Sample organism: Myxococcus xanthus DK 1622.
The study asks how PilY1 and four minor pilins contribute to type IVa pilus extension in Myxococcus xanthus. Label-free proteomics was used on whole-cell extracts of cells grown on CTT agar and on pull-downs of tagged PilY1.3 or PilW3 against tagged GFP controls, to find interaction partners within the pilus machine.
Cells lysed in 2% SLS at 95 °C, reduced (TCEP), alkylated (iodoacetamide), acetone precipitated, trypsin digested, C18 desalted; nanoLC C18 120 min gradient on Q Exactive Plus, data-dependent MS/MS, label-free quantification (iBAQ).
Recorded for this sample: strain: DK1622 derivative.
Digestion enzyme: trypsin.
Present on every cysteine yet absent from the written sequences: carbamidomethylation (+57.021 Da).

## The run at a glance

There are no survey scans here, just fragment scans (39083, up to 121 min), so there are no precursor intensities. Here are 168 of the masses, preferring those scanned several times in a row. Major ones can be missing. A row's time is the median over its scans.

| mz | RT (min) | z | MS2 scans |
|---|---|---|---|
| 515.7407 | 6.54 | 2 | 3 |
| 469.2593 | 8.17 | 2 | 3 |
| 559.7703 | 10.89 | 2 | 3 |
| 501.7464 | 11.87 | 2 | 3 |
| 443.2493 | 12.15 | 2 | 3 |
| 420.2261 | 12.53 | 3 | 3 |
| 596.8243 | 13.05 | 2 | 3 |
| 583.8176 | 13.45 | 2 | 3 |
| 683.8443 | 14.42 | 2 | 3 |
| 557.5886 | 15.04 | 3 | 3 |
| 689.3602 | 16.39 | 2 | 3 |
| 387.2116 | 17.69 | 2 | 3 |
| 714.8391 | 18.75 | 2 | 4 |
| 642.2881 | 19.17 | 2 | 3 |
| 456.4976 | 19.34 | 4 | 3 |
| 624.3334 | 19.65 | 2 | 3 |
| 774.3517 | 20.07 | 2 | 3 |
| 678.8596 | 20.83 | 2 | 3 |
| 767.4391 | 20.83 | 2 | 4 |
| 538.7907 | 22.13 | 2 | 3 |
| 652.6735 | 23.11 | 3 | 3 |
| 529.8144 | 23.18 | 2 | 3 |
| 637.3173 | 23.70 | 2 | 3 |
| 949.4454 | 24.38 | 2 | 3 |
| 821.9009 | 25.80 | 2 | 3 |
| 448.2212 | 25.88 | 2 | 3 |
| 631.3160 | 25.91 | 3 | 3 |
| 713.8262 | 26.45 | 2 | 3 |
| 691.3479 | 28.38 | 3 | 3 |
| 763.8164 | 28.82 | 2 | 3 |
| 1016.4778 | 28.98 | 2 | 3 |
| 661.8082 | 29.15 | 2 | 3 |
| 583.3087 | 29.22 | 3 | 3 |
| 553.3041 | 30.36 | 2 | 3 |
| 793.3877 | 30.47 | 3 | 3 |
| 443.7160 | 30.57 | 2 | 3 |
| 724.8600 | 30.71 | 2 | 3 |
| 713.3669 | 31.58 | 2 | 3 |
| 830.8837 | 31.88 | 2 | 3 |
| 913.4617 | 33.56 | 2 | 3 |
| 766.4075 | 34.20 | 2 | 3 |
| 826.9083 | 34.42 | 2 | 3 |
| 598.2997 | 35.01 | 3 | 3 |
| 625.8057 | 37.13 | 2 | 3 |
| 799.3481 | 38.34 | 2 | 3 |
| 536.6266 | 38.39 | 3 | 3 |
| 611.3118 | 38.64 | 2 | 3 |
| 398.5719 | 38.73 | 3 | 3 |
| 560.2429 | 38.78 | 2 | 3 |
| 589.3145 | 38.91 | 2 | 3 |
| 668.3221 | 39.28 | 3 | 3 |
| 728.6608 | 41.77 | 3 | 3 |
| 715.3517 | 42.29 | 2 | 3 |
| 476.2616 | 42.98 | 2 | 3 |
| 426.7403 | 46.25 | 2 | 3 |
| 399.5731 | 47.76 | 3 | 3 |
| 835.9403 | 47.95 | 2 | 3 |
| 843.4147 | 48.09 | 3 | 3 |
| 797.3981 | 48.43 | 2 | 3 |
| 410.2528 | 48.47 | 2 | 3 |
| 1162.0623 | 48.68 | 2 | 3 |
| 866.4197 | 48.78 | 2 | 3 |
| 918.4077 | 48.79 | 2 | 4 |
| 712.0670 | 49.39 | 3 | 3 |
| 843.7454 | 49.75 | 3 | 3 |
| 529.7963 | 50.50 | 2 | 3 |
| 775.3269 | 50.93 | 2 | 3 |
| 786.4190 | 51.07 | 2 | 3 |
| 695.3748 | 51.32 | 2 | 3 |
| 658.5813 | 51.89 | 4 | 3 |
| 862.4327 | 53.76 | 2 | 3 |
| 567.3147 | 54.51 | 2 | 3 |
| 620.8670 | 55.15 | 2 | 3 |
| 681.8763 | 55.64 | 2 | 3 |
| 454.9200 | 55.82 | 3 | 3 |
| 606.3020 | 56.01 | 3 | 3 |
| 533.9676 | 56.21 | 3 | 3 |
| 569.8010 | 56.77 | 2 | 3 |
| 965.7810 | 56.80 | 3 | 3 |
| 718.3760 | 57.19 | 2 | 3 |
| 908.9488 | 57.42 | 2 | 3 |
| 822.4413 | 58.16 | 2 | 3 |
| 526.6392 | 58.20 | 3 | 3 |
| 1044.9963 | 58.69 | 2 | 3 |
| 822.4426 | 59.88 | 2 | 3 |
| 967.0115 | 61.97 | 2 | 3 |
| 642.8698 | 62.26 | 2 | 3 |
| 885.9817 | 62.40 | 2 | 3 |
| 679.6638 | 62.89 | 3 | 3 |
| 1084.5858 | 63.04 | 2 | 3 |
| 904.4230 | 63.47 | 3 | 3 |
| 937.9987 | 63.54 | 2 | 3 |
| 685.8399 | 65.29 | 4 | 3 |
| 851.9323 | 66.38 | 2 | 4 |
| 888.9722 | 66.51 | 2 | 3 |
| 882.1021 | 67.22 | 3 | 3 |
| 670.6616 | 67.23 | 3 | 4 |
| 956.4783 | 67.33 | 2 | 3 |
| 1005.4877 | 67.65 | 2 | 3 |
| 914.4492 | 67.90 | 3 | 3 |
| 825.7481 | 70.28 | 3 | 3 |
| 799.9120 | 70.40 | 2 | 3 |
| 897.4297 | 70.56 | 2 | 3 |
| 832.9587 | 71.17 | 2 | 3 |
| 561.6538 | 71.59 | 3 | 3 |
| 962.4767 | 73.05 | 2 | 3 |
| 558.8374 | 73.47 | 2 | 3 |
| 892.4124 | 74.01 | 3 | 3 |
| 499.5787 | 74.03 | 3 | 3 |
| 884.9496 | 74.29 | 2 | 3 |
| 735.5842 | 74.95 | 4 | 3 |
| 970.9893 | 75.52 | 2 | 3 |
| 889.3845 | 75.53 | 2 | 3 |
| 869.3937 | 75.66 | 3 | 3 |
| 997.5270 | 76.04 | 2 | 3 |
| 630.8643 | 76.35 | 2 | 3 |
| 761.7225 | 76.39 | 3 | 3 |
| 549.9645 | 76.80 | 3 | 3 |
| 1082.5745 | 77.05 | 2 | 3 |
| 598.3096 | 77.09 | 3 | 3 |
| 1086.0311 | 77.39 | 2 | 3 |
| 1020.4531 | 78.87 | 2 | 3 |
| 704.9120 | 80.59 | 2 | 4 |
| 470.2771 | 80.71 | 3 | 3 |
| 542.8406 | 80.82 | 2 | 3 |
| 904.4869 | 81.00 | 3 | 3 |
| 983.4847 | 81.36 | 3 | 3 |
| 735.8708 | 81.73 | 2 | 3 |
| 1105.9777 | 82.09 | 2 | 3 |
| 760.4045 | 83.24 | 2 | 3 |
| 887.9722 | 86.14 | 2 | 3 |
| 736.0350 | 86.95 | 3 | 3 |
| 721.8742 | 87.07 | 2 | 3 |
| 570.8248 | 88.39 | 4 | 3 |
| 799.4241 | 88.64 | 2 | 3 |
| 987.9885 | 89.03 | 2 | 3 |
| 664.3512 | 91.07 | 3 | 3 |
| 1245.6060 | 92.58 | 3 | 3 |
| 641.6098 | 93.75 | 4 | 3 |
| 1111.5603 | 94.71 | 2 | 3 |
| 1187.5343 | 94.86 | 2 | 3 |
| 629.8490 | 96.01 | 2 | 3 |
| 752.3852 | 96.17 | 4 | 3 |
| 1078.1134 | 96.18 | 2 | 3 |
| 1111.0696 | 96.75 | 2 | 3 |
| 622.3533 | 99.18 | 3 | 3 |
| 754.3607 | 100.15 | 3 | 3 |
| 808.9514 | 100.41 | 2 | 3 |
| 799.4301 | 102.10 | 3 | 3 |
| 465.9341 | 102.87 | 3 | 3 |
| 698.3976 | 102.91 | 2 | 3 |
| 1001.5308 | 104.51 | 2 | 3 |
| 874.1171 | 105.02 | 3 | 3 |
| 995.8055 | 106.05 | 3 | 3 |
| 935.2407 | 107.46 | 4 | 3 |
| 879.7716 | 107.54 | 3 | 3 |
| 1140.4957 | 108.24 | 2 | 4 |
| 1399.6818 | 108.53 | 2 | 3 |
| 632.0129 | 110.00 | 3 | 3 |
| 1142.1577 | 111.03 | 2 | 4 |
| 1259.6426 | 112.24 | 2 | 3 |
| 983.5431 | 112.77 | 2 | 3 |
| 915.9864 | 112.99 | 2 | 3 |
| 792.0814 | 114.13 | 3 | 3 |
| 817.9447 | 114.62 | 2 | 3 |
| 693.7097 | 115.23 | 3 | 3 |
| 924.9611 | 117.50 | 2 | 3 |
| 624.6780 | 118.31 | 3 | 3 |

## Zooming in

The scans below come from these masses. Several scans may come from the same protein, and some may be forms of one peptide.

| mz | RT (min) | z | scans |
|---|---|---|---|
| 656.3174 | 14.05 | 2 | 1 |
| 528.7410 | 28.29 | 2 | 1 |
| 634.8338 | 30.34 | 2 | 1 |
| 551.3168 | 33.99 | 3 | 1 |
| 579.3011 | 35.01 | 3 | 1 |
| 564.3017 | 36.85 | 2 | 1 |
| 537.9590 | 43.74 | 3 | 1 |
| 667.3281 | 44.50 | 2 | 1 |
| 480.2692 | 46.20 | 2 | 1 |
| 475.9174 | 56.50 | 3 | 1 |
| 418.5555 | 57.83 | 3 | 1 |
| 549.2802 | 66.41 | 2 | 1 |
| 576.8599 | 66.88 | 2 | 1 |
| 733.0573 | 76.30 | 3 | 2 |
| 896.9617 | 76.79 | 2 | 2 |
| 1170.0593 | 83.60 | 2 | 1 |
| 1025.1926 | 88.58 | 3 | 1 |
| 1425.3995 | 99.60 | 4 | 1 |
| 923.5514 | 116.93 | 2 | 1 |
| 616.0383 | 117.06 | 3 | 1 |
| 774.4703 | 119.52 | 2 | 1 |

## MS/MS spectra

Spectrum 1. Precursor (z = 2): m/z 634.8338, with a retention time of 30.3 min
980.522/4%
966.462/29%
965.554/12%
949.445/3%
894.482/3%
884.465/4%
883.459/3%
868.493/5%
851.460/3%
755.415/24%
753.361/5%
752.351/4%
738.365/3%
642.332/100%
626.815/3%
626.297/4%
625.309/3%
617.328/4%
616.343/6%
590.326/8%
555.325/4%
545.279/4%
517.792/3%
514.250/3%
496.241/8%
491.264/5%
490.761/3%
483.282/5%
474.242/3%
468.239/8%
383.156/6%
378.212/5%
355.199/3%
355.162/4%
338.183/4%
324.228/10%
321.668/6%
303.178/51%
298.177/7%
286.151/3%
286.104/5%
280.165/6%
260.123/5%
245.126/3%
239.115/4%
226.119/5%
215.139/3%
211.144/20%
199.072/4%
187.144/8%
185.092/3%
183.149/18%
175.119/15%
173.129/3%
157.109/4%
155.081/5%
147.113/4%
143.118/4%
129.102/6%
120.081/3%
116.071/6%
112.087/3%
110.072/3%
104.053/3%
First choice: ESSPILPAGGQGR 0.99
From: NAD-dependent epimerase/dehydratase domain-containing protein (MXAN_1595, Q1DBX6)
Peak assignments: 112.087 R-NH3 immonium, 157.109 y1-H2O, 175.119 y1, 183.149 int(PI-CO), 185.092 int(SP), 199.072 b2-H2O, 211.144 int(PI), 226.119 int(PAG), 280.165 int(SPI-H2O), 286.104 b3-H2O, 298.177 int(SPI), 321.668 y7++, 324.228 int(PIL), 378.212 y8++, 383.156 b4-H2O, 474.242 y5, 483.282 y10++, 496.241 b5-H2O, 514.250 b5, 517.792 y11-H2O++, 545.279 y6, 625.309 y7-NH3, 642.332 y7, 755.415 y8, 868.493 y9, 965.554 y10

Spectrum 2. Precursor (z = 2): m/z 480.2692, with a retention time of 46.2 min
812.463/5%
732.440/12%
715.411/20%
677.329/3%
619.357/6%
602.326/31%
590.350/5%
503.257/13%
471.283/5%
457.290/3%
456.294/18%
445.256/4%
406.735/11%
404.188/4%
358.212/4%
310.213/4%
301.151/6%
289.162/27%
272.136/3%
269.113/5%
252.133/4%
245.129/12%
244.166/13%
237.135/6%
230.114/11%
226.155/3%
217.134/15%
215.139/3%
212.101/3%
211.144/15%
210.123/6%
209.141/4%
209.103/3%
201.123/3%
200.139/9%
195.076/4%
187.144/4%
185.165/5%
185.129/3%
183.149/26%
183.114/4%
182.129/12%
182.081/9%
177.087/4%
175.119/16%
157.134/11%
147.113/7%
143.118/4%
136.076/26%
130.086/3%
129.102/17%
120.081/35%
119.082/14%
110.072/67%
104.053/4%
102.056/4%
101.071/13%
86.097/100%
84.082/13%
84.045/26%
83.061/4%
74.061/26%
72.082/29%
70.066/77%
First choice: FPIVVDNR 0.99
From: NAD-dependent epimerase/dehydratase domain-containing protein (MXAN_1595, Q1DBX6)
Peak assignments: 70.066 P immonium, 72.082 V immonium, 86.097 L/I immonium, 120.081 F immonium, 175.119 y1, 183.149 int(PI-CO), 211.144 int(PI), 217.134 a2, 245.129 b2, 252.133 y4++, 272.136 y2-NH3, 289.162 y2, 310.213 int(PIV), 358.212 b3, 404.188 y3, 406.735 y7++, 503.257 y4, 602.326 y5, 715.411 y6, 812.463 y7

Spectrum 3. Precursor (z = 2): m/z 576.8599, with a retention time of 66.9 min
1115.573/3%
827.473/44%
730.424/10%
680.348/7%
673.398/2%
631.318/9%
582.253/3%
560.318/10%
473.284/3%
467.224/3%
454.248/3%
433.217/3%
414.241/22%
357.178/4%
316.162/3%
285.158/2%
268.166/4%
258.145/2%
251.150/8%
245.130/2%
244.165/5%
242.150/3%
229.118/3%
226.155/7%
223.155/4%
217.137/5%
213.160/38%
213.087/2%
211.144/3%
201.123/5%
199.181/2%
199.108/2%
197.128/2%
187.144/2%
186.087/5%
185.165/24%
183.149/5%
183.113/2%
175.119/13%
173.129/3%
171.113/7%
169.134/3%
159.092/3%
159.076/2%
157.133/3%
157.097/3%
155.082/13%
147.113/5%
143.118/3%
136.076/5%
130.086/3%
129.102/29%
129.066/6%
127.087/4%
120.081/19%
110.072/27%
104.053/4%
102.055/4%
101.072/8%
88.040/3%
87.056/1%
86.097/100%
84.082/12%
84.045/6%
First choice: VLIPGISGGIAR 0.99
From: NAD-dependent epimerase/dehydratase domain-containing protein (MXAN_1595, Q1DBX6)
Peak assignments: 86.097 L/I immonium, 127.087 int(PG-CO), 143.118 int(GI-CO), 155.082 int(PG), 171.113 int(GI), 173.129 int(IS-CO), 175.119 y1, 183.113 int(IS-H2O), 183.149 int(IP-CO), 185.165 a2, 201.123 int(IS), 211.144 int(IP), 213.160 b2, 242.150 int(GIA), 258.145 int(GIS), 268.166 int(IPG), 414.241 y9++, 473.284 y5, 560.318 y6, 673.398 y7, 730.424 y8, 827.473 y9

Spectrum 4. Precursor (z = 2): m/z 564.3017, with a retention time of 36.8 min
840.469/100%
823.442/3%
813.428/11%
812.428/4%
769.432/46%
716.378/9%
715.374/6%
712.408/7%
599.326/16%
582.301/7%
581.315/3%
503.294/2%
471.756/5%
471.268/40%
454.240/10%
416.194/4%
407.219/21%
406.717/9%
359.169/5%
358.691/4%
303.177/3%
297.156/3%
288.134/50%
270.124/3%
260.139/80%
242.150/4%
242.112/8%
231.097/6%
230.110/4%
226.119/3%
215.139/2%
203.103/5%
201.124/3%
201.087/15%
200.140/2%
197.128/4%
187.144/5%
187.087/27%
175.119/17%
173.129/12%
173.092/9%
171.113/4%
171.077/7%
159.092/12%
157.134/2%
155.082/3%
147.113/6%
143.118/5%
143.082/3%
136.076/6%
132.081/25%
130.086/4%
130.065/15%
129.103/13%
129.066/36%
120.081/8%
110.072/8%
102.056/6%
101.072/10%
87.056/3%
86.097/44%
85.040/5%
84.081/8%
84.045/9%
First choice: TWAGLQPAQR 0.99
From: Organic solvent ABC transporter (MXAN_3745, Q1D5Z6)
Peak assignments: 84.045 Q-NH3 immonium, 86.097 L/I immonium, 101.072 Q immonium, 129.066 int(AG), 143.118 int(GL-CO), 159.092 W immonium, 171.113 int(GL), 175.119 y1, 226.119 int(QP), 242.150 int(LQ), 260.139 a2, 270.124 b2-H2O, 288.134 b2, 297.156 int(QPA), 303.177 y2, 359.169 b3, 416.194 b4, 454.240 y4-NH3, 471.268 y4, 582.301 y5-NH3, 599.326 y5, 712.408 y6, 769.432 y7, 823.442 y8-NH3, 840.469 y8

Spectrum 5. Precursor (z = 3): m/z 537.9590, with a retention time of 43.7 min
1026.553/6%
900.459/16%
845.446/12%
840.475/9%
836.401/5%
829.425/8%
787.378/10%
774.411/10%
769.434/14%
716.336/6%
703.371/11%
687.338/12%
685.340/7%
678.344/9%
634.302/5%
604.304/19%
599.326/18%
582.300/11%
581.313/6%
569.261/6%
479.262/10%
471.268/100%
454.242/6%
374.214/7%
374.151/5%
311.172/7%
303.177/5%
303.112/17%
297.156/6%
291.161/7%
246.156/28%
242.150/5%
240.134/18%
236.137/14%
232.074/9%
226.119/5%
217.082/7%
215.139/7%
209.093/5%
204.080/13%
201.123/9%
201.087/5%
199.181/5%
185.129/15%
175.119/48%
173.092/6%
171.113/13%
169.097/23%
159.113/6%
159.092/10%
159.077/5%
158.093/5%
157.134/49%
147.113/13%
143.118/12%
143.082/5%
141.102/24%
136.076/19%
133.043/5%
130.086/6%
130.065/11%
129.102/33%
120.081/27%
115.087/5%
Against scan 4, the neutral mass is about 484.27 Da heavier. Shared peaks include that scan's y1, y2, y4, y5, y7 and y8. Shifted by that mass: scan 4's b4 to 900.459 (b9 here).
First choice: ALGDKTWAGLQPAQR 0.99
From: Organic solvent ABC transporter (MXAN_3745, Q1D5Z6)
Peak assignments: 141.102 int(PA-CO), 143.118 int(LG-CO), 157.134 a2, 158.093 y1-NH3, 159.092 W immonium, 169.097 int(PA), 171.113 int(LG), 175.119 y1, 185.129 b2, 226.119 int(QP), 236.137 y4++, 242.150 b3, 297.156 int(QPA), 303.177 y2, 374.214 y3, 454.242 y4-NH3, 471.268 y4, 582.300 y5-NH3, 599.326 y5, 769.434 y7, 840.475 y8, 900.459 b9, 1026.553 y9

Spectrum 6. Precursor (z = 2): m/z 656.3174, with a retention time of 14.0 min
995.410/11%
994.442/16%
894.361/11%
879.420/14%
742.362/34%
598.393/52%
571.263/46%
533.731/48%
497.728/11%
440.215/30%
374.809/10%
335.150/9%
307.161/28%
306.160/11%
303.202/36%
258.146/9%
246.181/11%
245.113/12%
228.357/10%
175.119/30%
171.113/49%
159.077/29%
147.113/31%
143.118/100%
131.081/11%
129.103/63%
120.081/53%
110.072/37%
First choice: AVFDHCAAHGVK 0.99
From: NAD-dependent epimerase/dehydratase domain-containing protein (MXAN_1595, Q1DBX6)
Peak assignments: 110.072 H immonium, 120.081 F immonium, 129.103 y1-H2O, 143.118 a2, 147.113 y1, 171.113 b2, 246.181 y2, 303.202 y3, 440.215 y8++, 497.728 y9++, 533.731 b10++, 571.263 y10++, 742.362 y7, 879.420 y8, 994.442 y9

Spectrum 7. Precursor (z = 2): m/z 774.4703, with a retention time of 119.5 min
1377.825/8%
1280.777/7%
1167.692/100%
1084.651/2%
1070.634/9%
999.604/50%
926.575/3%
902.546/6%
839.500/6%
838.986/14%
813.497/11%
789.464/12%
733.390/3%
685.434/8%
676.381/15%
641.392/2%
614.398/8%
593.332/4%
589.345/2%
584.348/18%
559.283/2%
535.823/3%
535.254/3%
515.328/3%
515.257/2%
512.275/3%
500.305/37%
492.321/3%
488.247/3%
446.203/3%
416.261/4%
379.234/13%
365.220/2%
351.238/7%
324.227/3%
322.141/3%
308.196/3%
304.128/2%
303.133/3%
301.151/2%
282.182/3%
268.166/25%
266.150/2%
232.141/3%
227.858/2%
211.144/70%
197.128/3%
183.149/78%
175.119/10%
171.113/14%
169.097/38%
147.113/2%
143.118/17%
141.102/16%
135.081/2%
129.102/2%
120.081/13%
First choice: AVPLPAPLLSMLLGR 0.99
From: NAD-dependent epimerase/dehydratase domain-containing protein (MXAN_1595, Q1DBX6)
Peak assignments: 141.102 int(PA-CO), 143.118 a2, 169.097 int(PA), 171.113 b2, 175.119 y1, 183.149 int(PL-CO), 197.128 int(VP), 211.144 int(PL), 232.141 y2, 266.150 int(PAP), 268.166 b3, 282.182 int(LPA), 308.196 int(PLP), 324.227 int(PLL), 379.234 int(PLPA), 492.321 int(PAPLL), 500.305 y9++, 535.823 y10++, 584.348 y11++, 589.345 y5, 676.381 y6, 789.464 y7, 902.546 y8, 999.604 y9, 1070.634 y10, 1167.692 y11, 1280.777 y12, 1377.825 y13

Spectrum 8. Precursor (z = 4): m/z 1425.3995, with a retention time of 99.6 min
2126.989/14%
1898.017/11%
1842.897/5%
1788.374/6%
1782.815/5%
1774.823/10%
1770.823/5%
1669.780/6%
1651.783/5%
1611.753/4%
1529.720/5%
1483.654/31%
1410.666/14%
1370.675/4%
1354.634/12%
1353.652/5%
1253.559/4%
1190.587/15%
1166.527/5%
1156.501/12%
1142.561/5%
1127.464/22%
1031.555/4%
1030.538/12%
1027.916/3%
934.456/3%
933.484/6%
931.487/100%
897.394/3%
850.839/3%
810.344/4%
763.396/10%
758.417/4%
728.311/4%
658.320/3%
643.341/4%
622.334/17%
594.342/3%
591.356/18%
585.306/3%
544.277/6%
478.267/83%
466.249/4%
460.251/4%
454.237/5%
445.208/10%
First choice: unassigned

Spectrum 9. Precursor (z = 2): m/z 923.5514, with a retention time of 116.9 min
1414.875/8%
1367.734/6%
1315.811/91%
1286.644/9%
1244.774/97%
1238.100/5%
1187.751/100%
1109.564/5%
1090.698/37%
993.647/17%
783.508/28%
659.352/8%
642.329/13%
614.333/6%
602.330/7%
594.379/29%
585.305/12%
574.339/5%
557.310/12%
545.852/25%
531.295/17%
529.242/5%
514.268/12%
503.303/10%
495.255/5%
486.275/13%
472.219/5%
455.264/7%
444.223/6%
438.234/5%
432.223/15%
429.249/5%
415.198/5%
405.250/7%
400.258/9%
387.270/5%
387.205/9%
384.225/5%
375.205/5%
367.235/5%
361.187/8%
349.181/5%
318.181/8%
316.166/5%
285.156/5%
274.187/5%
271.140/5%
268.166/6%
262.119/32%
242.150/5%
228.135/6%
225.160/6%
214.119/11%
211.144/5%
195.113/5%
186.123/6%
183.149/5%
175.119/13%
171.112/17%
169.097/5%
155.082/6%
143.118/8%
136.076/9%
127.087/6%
First choice: GLFNVAGPPPIPLSVIVR 0.99
From: NAD-dependent epimerase/dehydratase domain-containing protein (MXAN_1595, Q1DBX6)
Peak assignments: 127.087 int(GP-CO), 143.118 a2, 155.082 int(GP), 171.112 b2, 175.119 y1, 183.149 int(PI-CO), 186.123 int(NV-CO), 195.113 int(PP), 211.144 int(PI), 214.119 int(NV), 228.135 int(VAG), 262.119 int(FN), 274.187 y2, 285.156 int(NVA), 318.181 b3, 361.187 int(FNV), 375.205 int(LFN), 387.270 y3, 405.250 int(PPPI), 415.198 b4-NH3, 432.223 b4, 514.268 b5-NH3, 531.295 b5, 545.852 y10++, 574.339 a6, 585.305 b6-NH3, 594.379 y11++, 602.330 b6, 642.329 b7-NH3, 659.352 b7, 783.508 y7, 993.647 y9, 1090.698 y10, 1187.751 y11, 1244.774 y12, 1315.811 y13, 1414.875 y14

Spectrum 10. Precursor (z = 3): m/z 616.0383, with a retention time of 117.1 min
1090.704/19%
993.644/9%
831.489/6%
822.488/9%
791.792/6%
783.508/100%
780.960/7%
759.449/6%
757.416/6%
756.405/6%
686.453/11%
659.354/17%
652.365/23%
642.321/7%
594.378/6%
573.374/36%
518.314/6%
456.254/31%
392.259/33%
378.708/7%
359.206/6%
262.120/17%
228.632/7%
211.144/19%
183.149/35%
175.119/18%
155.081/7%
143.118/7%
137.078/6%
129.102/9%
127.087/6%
The same neutral mass as scan 9, at another charge and at about the same time. Recurring here: that scan's b7, y1, y7, y9, y10 and y11++.
First choice: GLFNVAGPPPIPLSVIVR 0.90
From: NAD-dependent epimerase/dehydratase domain-containing protein (MXAN_1595, Q1DBX6)
Peak assignments: 127.087 int(GP-CO), 143.118 a2, 155.081 int(GP), 175.119 y1, 183.149 int(PI-CO), 211.144 int(PI), 262.120 int(FN), 392.259 y7++, 573.374 y5, 594.378 y11++, 642.321 b7-NH3, 659.354 b7, 686.453 y6, 756.405 b8, 783.508 y7, 993.644 y9, 1090.704 y10

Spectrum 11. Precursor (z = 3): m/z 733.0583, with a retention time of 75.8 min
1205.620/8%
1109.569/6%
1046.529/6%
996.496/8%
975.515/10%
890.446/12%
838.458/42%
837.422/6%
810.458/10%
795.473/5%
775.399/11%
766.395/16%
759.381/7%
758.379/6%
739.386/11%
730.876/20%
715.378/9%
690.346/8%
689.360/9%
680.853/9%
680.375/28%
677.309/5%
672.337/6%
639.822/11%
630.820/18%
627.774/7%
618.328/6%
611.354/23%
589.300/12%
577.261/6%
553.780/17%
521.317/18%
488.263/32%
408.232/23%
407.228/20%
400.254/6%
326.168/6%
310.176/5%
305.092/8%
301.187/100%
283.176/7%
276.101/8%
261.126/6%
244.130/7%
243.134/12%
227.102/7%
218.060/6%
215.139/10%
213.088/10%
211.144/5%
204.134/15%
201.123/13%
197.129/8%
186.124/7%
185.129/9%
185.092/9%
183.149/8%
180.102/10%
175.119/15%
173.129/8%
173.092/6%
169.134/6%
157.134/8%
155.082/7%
First choice: WRPEAVVHMATVTAFTVPGK 0.99
From: NAD-dependent epimerase/dehydratase domain-containing protein (MXAN_1595, Q1DBX6)
Peak assignments: 155.082 int(PG), 169.134 int(VP-CO), 173.092 int(AT), 173.129 int(TV-CO), 186.124 y2-H2O, 197.129 int(VP), 201.123 int(TV), 204.134 y2, 227.102 int(PE), 283.176 y3-H2O, 301.187 y3, 400.254 y4, 488.263 b8++, 553.780 b9++, 589.300 b10++, 630.820 b11-H2O++, 639.822 b11++, 680.853 b12-NH3++, 689.360 b12++, 730.876 b13-H2O++, 739.386 b6, 766.395 b14-H2O++, 775.399 b14++, 810.458 a7, 838.458 b7, 890.446 b16-H2O++, 975.515 b8, 1205.620 y12-NH3

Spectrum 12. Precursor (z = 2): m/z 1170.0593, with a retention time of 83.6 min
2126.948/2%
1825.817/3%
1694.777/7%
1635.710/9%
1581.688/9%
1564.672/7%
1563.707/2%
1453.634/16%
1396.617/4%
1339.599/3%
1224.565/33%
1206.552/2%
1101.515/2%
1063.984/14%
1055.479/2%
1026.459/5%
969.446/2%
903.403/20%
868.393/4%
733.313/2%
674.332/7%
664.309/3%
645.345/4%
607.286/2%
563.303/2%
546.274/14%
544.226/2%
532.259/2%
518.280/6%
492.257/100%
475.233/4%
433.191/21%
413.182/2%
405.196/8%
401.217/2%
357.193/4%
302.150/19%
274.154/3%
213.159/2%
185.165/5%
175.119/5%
First choice: VIPGFMIQGGDPTGTGFGDPGYR 0.99
From: Peptidyl-prolyl cis-trans isomerase (MXAN_3763, Q1D5X8)
Peak assignments: 175.119 y1, 185.165 a2, 213.159 b2, 302.150 int(PGF), 433.191 int(PGFM), 475.233 y4-NH3, 492.257 y4, 546.274 int(PGFMI), 607.286 y5, 645.345 b6, 664.309 y6, 674.332 int(PGFMIQ), 868.393 y8, 969.446 y9, 1026.459 y10, 1055.479 y21-NH3++, 1063.984 y21++, 1206.552 y12-H2O, 1224.565 y12, 1339.599 y13, 1396.617 y14, 1453.634 y15, 1563.707 y16-H2O, 1564.672 y16-NH3, 1581.688 y16, 1694.777 y17, 1825.817 y18, 2126.948 y21

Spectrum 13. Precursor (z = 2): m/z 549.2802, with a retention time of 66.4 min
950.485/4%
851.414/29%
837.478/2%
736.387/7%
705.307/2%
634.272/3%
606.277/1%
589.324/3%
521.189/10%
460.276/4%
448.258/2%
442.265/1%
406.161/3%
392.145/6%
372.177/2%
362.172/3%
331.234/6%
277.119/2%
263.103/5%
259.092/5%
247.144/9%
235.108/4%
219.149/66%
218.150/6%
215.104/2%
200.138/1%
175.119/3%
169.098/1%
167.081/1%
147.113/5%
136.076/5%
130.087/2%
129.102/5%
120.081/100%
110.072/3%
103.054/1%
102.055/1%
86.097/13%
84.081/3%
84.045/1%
First choice: FVDFEELAK 0.99
From: Organic solvent ABC transporter (MXAN_3745, Q1D5Z6)
Peak assignments: 84.045 E-H2O immonium, 84.081 K-NH3 immonium, 86.097 L/I immonium, 102.055 E immonium, 120.081 F immonium, 129.102 y1-H2O, 130.087 y1-NH3, 147.113 y1, 200.138 y2-H2O, 215.104 int(VD), 218.150 y2, 219.149 a2, 235.108 int(DF-CO), 247.144 b2, 259.092 int(EE), 263.103 int(DF), 277.119 int(FE), 331.234 y3, 362.172 b3, 372.177 int(EEL), 392.145 int(DFE), 406.161 int(FEE), 442.265 y4-H2O, 460.276 y4, 521.189 int(DFEE), 589.324 y5, 736.387 y6, 851.414 y7, 950.485 y8

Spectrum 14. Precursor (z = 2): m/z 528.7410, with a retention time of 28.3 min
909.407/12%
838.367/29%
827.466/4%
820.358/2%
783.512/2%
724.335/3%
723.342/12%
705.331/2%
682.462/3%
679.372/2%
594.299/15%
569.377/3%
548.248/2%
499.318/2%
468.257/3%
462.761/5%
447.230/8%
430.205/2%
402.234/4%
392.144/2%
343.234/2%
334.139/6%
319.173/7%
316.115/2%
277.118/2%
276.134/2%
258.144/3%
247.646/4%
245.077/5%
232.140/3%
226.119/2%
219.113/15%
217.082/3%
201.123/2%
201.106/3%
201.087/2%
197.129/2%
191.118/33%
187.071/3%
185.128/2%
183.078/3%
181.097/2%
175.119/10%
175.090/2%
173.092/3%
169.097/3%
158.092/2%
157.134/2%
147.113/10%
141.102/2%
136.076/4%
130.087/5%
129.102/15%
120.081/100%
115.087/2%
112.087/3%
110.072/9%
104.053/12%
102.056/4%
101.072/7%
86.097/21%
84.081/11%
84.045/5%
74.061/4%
First choice: FADEFQSGR 0.99
From: Peptidyl-prolyl cis-trans isomerase (MXAN_3763, Q1D5X8)
Peak assignments: 84.045 E-H2O immonium, 101.072 Q immonium, 102.056 E immonium, 112.087 R-NH3 immonium, 120.081 F immonium, 158.092 y1-NH3, 175.119 y1, 187.071 int(AD), 191.118 a2, 217.082 int(DE-CO), 219.113 b2, 232.140 y2, 245.077 int(DE), 276.134 int(FQ), 277.118 int(EF), 316.115 int(ADE), 319.173 y3, 334.139 b3, 392.144 int(DEF), 430.205 y4-NH3, 447.230 y4, 594.299 y5, 705.331 y6-H2O, 723.342 y6, 820.358 y7-H2O, 838.367 y7, 909.407 y8

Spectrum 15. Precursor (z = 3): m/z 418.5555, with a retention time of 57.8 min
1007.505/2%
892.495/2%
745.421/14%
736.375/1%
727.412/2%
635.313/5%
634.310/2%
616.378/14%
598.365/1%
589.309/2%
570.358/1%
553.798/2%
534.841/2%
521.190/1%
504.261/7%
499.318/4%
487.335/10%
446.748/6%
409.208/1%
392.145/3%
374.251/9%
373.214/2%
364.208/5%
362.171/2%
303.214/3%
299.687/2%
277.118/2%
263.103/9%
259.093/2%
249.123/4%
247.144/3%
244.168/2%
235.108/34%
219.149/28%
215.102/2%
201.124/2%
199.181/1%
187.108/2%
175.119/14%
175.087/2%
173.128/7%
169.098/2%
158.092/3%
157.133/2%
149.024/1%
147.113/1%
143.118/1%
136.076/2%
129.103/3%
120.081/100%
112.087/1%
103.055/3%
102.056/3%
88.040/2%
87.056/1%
Compared with scan 13, the neutral mass is about 156.10 Da heavier. Shared peaks include scan 13's b2 and b3. Moved by the same mass: that scan's y1 to 303.214 (y2 here), y2 to 374.251 (y3 here), y3 to 487.335 (y4 here), y4 to 616.378 (y5 here), y5 to 745.421 (y6 here).
First choice: FVDFEELAKR 0.99
From: Organic solvent ABC transporter (MXAN_3745, Q1D5Z6)
Peak assignments: 88.040 D immonium, 102.056 E immonium, 112.087 R-NH3 immonium, 120.081 F immonium, 158.092 y1-NH3, 175.119 y1, 187.108 int(VD-CO), 215.102 int(VD), 219.149 a2, 235.108 int(DF-CO), 247.144 b2, 249.123 int(FE-CO), 259.093 int(EE), 263.103 int(DF), 277.118 int(FE), 299.687 y5-H2O++, 303.214 y2, 362.171 b3, 364.208 y6-H2O++, 373.214 y6++, 374.251 y3, 392.145 int(DFE), 446.748 y7++, 487.335 y4, 504.261 y8++, 521.190 int(DFEE), 553.798 y9++, 598.365 y5-H2O, 616.378 y5, 727.412 y6-H2O, 745.421 y6, 892.495 y7

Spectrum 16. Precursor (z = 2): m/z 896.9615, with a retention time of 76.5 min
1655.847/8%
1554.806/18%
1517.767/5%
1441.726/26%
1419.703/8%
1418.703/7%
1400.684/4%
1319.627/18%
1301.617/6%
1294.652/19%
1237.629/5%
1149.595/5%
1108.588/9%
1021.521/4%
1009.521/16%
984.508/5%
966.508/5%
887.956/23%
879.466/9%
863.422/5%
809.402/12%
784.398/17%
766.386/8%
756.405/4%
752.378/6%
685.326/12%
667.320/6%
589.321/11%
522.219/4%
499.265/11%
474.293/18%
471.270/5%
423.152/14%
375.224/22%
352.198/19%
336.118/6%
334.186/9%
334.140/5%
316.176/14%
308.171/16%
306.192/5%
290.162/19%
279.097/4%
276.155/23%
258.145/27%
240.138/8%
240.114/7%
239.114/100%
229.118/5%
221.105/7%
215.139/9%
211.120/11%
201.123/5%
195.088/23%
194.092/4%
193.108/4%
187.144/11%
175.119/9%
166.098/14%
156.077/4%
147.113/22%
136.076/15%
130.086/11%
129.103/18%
First choice: HTIFGEVLSGYDVVEK 0.99
From: Peptidyl-prolyl cis-trans isomerase (MXAN_3763, Q1D5X8)
Peak assignments: 129.103 y1-H2O, 130.086 y1-NH3, 136.076 Y immonium, 147.113 y1, 187.144 int(TI-CO), 201.123 int(LS), 211.120 a2, 215.139 int(TI), 221.105 b2-H2O, 229.118 int(EV), 239.114 b2, 258.145 y2-H2O, 276.155 y2, 279.097 int(YD), 334.140 int(FGE), 334.186 b3-H2O, 336.118 int(GYD), 352.198 b3, 375.224 y3, 423.152 int(SGYD), 471.270 a4, 474.293 y4, 499.265 b4, 589.321 y5, 667.320 b6-H2O, 685.326 b6, 752.378 y6, 756.405 a7, 766.386 b7-H2O, 784.398 b7, 809.402 y7, 879.466 b8-H2O, 887.956 precursor-H2O++, 966.508 b9-H2O, 984.508 b9, 1009.521 y9, 1108.588 y10, 1237.629 y11, 1294.652 y12, 1301.617 b12-H2O, 1319.627 b12, 1400.684 b13-H2O, 1418.703 b13, 1419.703 b13 M+1, 1441.726 y13, 1517.767 b14, 1554.806 y14, 1655.847 y15

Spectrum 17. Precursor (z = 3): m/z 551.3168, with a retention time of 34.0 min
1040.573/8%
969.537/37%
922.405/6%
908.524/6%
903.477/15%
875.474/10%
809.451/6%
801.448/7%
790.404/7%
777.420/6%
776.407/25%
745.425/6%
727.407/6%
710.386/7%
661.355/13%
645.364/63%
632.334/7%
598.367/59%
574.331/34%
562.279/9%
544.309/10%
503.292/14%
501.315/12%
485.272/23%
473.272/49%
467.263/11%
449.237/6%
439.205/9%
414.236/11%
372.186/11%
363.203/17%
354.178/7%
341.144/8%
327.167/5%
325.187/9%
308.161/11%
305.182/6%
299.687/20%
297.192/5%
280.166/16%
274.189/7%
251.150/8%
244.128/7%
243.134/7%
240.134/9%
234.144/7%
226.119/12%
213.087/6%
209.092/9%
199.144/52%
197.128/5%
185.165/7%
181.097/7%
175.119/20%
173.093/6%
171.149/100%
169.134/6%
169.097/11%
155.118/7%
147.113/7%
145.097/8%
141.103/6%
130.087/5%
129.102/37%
First choice: VVLGDKAPAGVTAPAASK 0.99
From: Peptidyl-prolyl cis-trans isomerase (MXAN_3763, Q1D5X8)
Peak assignments: 129.102 y1-H2O, 130.087 y1-NH3, 141.103 int(AP-CO), 145.097 int(TA-CO), 147.113 y1, 169.097 int(AP), 171.149 a2, 173.093 int(TA), 199.144 b2, 226.119 int(PAG), 234.144 y2, 240.134 int(APA), 244.128 int(DK), 297.192 int(KAP), 305.182 y3, 325.187 int(PAGV), 327.167 int(PAAS), 372.186 int(GDKA), 414.236 int(LGDK), 473.272 y5, 485.272 y11++, 544.309 y6, 727.407 y16++, 801.448 y9, 908.524 b10, 969.537 y11, 1040.573 y12

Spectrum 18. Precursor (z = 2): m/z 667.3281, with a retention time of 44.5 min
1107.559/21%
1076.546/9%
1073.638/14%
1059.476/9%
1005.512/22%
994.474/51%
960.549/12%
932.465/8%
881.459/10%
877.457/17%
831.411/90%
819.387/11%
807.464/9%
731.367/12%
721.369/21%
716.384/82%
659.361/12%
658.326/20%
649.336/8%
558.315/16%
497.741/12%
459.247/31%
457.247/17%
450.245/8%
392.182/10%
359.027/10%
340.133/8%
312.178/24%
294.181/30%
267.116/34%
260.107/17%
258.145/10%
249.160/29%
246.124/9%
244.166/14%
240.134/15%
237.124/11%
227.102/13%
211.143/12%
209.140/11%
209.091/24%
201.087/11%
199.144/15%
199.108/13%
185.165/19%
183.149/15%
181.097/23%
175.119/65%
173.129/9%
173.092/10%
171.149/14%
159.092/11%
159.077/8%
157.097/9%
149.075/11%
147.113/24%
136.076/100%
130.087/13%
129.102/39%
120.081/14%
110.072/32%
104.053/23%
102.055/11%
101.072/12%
First choice: EPLYDGTVFHR 0.99
From: Peptidyl-prolyl cis-trans isomerase (MXAN_3763, Q1D5X8)
Peak assignments: 102.055 a1, 110.072 H immonium, 120.081 F immonium, 136.076 Y immonium, 159.077 int(GT), 175.119 y1, 183.149 int(PL-CO), 199.108 a2, 209.091 b2-H2O, 211.143 int(PL), 227.102 b2, 240.134 int(GTV-H2O), 258.145 int(GTV), 312.178 y2, 392.182 int(LYD), 459.247 y3, 497.741 y8++, 558.315 y4, 658.326 precursor-H2O++, 659.361 y5, 716.384 y6, 831.411 y7, 994.474 y8, 1107.559 y9

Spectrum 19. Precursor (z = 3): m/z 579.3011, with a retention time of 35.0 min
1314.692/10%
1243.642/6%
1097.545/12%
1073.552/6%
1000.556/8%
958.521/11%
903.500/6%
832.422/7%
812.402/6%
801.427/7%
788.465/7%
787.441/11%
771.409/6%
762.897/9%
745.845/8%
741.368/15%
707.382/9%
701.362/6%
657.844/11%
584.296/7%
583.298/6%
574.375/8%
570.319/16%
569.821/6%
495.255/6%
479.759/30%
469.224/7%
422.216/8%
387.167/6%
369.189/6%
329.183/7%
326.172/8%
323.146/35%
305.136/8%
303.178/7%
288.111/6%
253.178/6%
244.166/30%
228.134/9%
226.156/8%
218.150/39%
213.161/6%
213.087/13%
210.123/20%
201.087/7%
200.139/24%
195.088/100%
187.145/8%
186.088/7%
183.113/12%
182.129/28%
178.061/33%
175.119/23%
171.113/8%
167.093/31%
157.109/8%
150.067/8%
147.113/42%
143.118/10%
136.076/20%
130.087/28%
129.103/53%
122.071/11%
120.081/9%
First choice: GHQVAGIDTRPWAEAK 0.99
From: NAD-dependent epimerase/dehydratase domain-containing protein (MXAN_1595, Q1DBX6)
Peak assignments: 129.103 y1-H2O, 130.087 y1-NH3, 143.118 int(VA-CO), 147.113 y1, 167.093 a2, 171.113 int(VA), 195.088 b2, 200.139 y2-H2O, 201.087 int(AE), 218.150 y2, 228.134 int(QV), 305.136 b3-H2O, 323.146 b3, 329.183 y3-H2O, 387.167 int(WAE), 422.216 b4, 479.759 y8++, 657.844 y12++, 701.362 y6, 707.382 y13++, 762.897 y14-NH3++, 771.409 y14++, 958.521 y8, 1243.642 y11, 1314.692 y12

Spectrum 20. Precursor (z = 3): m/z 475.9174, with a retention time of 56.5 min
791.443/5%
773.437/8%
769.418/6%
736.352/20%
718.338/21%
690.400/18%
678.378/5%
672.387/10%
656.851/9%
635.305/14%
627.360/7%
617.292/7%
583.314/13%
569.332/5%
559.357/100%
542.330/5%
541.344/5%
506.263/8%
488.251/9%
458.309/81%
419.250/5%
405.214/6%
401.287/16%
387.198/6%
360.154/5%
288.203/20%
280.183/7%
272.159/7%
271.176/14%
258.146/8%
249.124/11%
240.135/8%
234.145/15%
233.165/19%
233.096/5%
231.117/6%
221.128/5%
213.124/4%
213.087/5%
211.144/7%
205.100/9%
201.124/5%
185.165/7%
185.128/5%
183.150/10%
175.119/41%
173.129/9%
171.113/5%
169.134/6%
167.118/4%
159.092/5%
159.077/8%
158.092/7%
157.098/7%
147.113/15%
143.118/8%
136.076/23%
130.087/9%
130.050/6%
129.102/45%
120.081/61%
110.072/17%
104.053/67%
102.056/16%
First choice: KEFTETMTGLLR 0.99
From: Organic solvent ABC transporter (MXAN_3745, Q1D5Z6)
Peak assignments: 102.056 E immonium, 104.053 M immonium, 120.081 F immonium, 143.118 int(GL-CO), 158.092 y1-NH3, 159.077 int(TG), 171.113 int(GL), 175.119 y1, 205.100 int(TM-CO), 221.128 int(FT-CO), 233.096 int(TM), 240.135 b2-H2O, 249.124 int(FT), 258.146 b2, 271.176 y2-NH3, 272.159 int(TGL), 280.183 y5++, 288.203 y2, 401.287 y3, 405.214 b3, 458.309 y4, 488.251 b4-H2O, 506.263 b4, 541.344 y5-H2O, 542.330 y5-NH3, 559.357 y5, 617.292 b5-H2O, 635.305 b5, 672.387 y6-H2O, 690.400 y6, 718.338 b6-H2O, 736.352 b6, 773.437 y7-H2O, 791.443 y7

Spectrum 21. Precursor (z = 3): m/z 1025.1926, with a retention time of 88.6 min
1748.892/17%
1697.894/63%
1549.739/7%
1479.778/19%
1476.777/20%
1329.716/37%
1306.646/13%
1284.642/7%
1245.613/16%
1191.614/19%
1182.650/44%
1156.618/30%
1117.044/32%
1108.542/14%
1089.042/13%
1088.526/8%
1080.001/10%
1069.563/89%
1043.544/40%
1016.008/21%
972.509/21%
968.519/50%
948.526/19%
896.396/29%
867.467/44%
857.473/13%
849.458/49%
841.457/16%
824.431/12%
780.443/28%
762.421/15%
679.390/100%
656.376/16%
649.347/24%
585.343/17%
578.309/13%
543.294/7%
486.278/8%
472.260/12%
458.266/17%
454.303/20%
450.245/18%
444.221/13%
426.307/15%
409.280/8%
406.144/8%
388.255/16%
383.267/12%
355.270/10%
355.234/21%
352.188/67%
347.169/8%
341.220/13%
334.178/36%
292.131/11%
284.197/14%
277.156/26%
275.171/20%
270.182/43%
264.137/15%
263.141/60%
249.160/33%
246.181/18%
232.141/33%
First choice: VGLLAMANAGPNTN[Deamidated]GSQFFITTSTPGHLAGK 0.55; VGLLAMANAGPNTNGSQFFITTSTPGHLAGK with an M+1 precursor 0.15; VGLLAMANAGPN[Deamidated]TNGSQFFITTSTPGHLAGK 0.15; another sequence or form 0.15
From: Peptidyl-prolyl cis-trans isomerase (MXAN_3763, Q1D5X8)
Peak assignments, assuming the first: 270.182 b3, 275.171 y3, 284.197 int(GLL), 355.234 int(GLLA), 355.270 a4, 383.267 b4, 388.255 y4, 426.307 a5, 454.303 b5, 585.343 b6, 656.376 b7, 679.390 y7, 762.421 y8-H2O, 780.443 y8, 824.431 b9-NH3, 841.457 b9, 849.458 y9-H2O, 867.467 y9, 968.519 y10, 1069.563 y11, 1088.526 y21++, 1108.542 y22-NH3++, 1117.044 y22++, 1182.650 y12, 1329.716 y13, 1476.777 y14, 1748.892 y17

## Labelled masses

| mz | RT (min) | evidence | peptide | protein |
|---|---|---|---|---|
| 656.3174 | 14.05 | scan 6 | AVFDHCAAHGVK | NAD-dependent epimerase/dehydratase domain-containing protein (Q1DBX6) |
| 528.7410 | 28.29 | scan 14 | FADEFQSGR | Peptidyl-prolyl cis-trans isomerase (Q1D5X8) |
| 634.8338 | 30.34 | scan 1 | ESSPILPAGGQGR | NAD-dependent epimerase/dehydratase domain-containing protein (Q1DBX6) |
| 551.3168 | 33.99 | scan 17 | VVLGDKAPAGVTAPAASK | Peptidyl-prolyl cis-trans isomerase (Q1D5X8) |
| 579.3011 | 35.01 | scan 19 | GHQVAGIDTRPWAEAK | NAD-dependent epimerase/dehydratase domain-containing protein (Q1DBX6) |
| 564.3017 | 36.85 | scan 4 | TWAGLQPAQR | Organic solvent ABC transporter (Q1D5Z6) |
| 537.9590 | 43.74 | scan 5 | ALGDKTWAGLQPAQR | Organic solvent ABC transporter (Q1D5Z6) |
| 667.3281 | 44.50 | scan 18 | EPLYDGTVFHR | Peptidyl-prolyl cis-trans isomerase (Q1D5X8) |
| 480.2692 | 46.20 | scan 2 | FPIVVDNR | NAD-dependent epimerase/dehydratase domain-containing protein (Q1DBX6) |
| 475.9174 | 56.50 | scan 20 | KEFTETMTGLLR | Organic solvent ABC transporter (Q1D5Z6) |
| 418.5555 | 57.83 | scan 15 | FVDFEELAKR | Organic solvent ABC transporter (Q1D5Z6) |
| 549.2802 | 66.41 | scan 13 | FVDFEELAK | Organic solvent ABC transporter (Q1D5Z6) |
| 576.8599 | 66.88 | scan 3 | VLIPGISGGIAR | NAD-dependent epimerase/dehydratase domain-containing protein (Q1DBX6) |
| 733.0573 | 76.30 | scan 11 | WRPEAVVHMATVTAFTVPGK | NAD-dependent epimerase/dehydratase domain-containing protein (Q1DBX6) |
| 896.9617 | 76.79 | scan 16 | HTIFGEVLSGYDVVEK | Peptidyl-prolyl cis-trans isomerase (Q1D5X8) |
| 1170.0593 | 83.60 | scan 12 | VIPGFMIQGGDPTGTGFGDPGYR | Peptidyl-prolyl cis-trans isomerase (Q1D5X8) |
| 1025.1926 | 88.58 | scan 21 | VGLLAMANAGPNTN[Deamidated]GSQFFITTSTPGHLAGK (modification uncertain) | Peptidyl-prolyl cis-trans isomerase (Q1D5X8) |
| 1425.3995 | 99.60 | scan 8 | unknown | - |
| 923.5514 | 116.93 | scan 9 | GLFNVAGPPPIPLSVIVR | NAD-dependent epimerase/dehydratase domain-containing protein (Q1DBX6) |
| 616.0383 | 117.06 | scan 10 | GLFNVAGPPPIPLSVIVR | NAD-dependent epimerase/dehydratase domain-containing protein (Q1DBX6) |
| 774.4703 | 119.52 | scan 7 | AVPLPAPLLSMLLGR | NAD-dependent epimerase/dehydratase domain-containing protein (Q1DBX6) |

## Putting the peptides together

- Scans 1, 2, 3, 6, 7, 9, 10, 11 and 19: 8 peptides of NAD-dependent epimerase/dehydratase domain-containing protein (MXAN_1595, Q1DBX6). These scans cover residues 3-14, 24-39, 62-81, 93-104, 220-237, 243-257, 273-280 and 303-315 of its 315 residues.
- Scans 4, 5, 13, 15 and 20: 5 peptides of Organic solvent ABC transporter (MXAN_3745, Q1D5Z6). These scans cover residues 49-85 of its 201 residues.
- Scans 12, 14, 16, 17, 18 and 21: 6 peptides of Peptidyl-prolyl cis-trans isomerase (MXAN_3763, Q1D5X8). These scans cover residues 120-162, 167-213 and 234-251 of its 268 residues.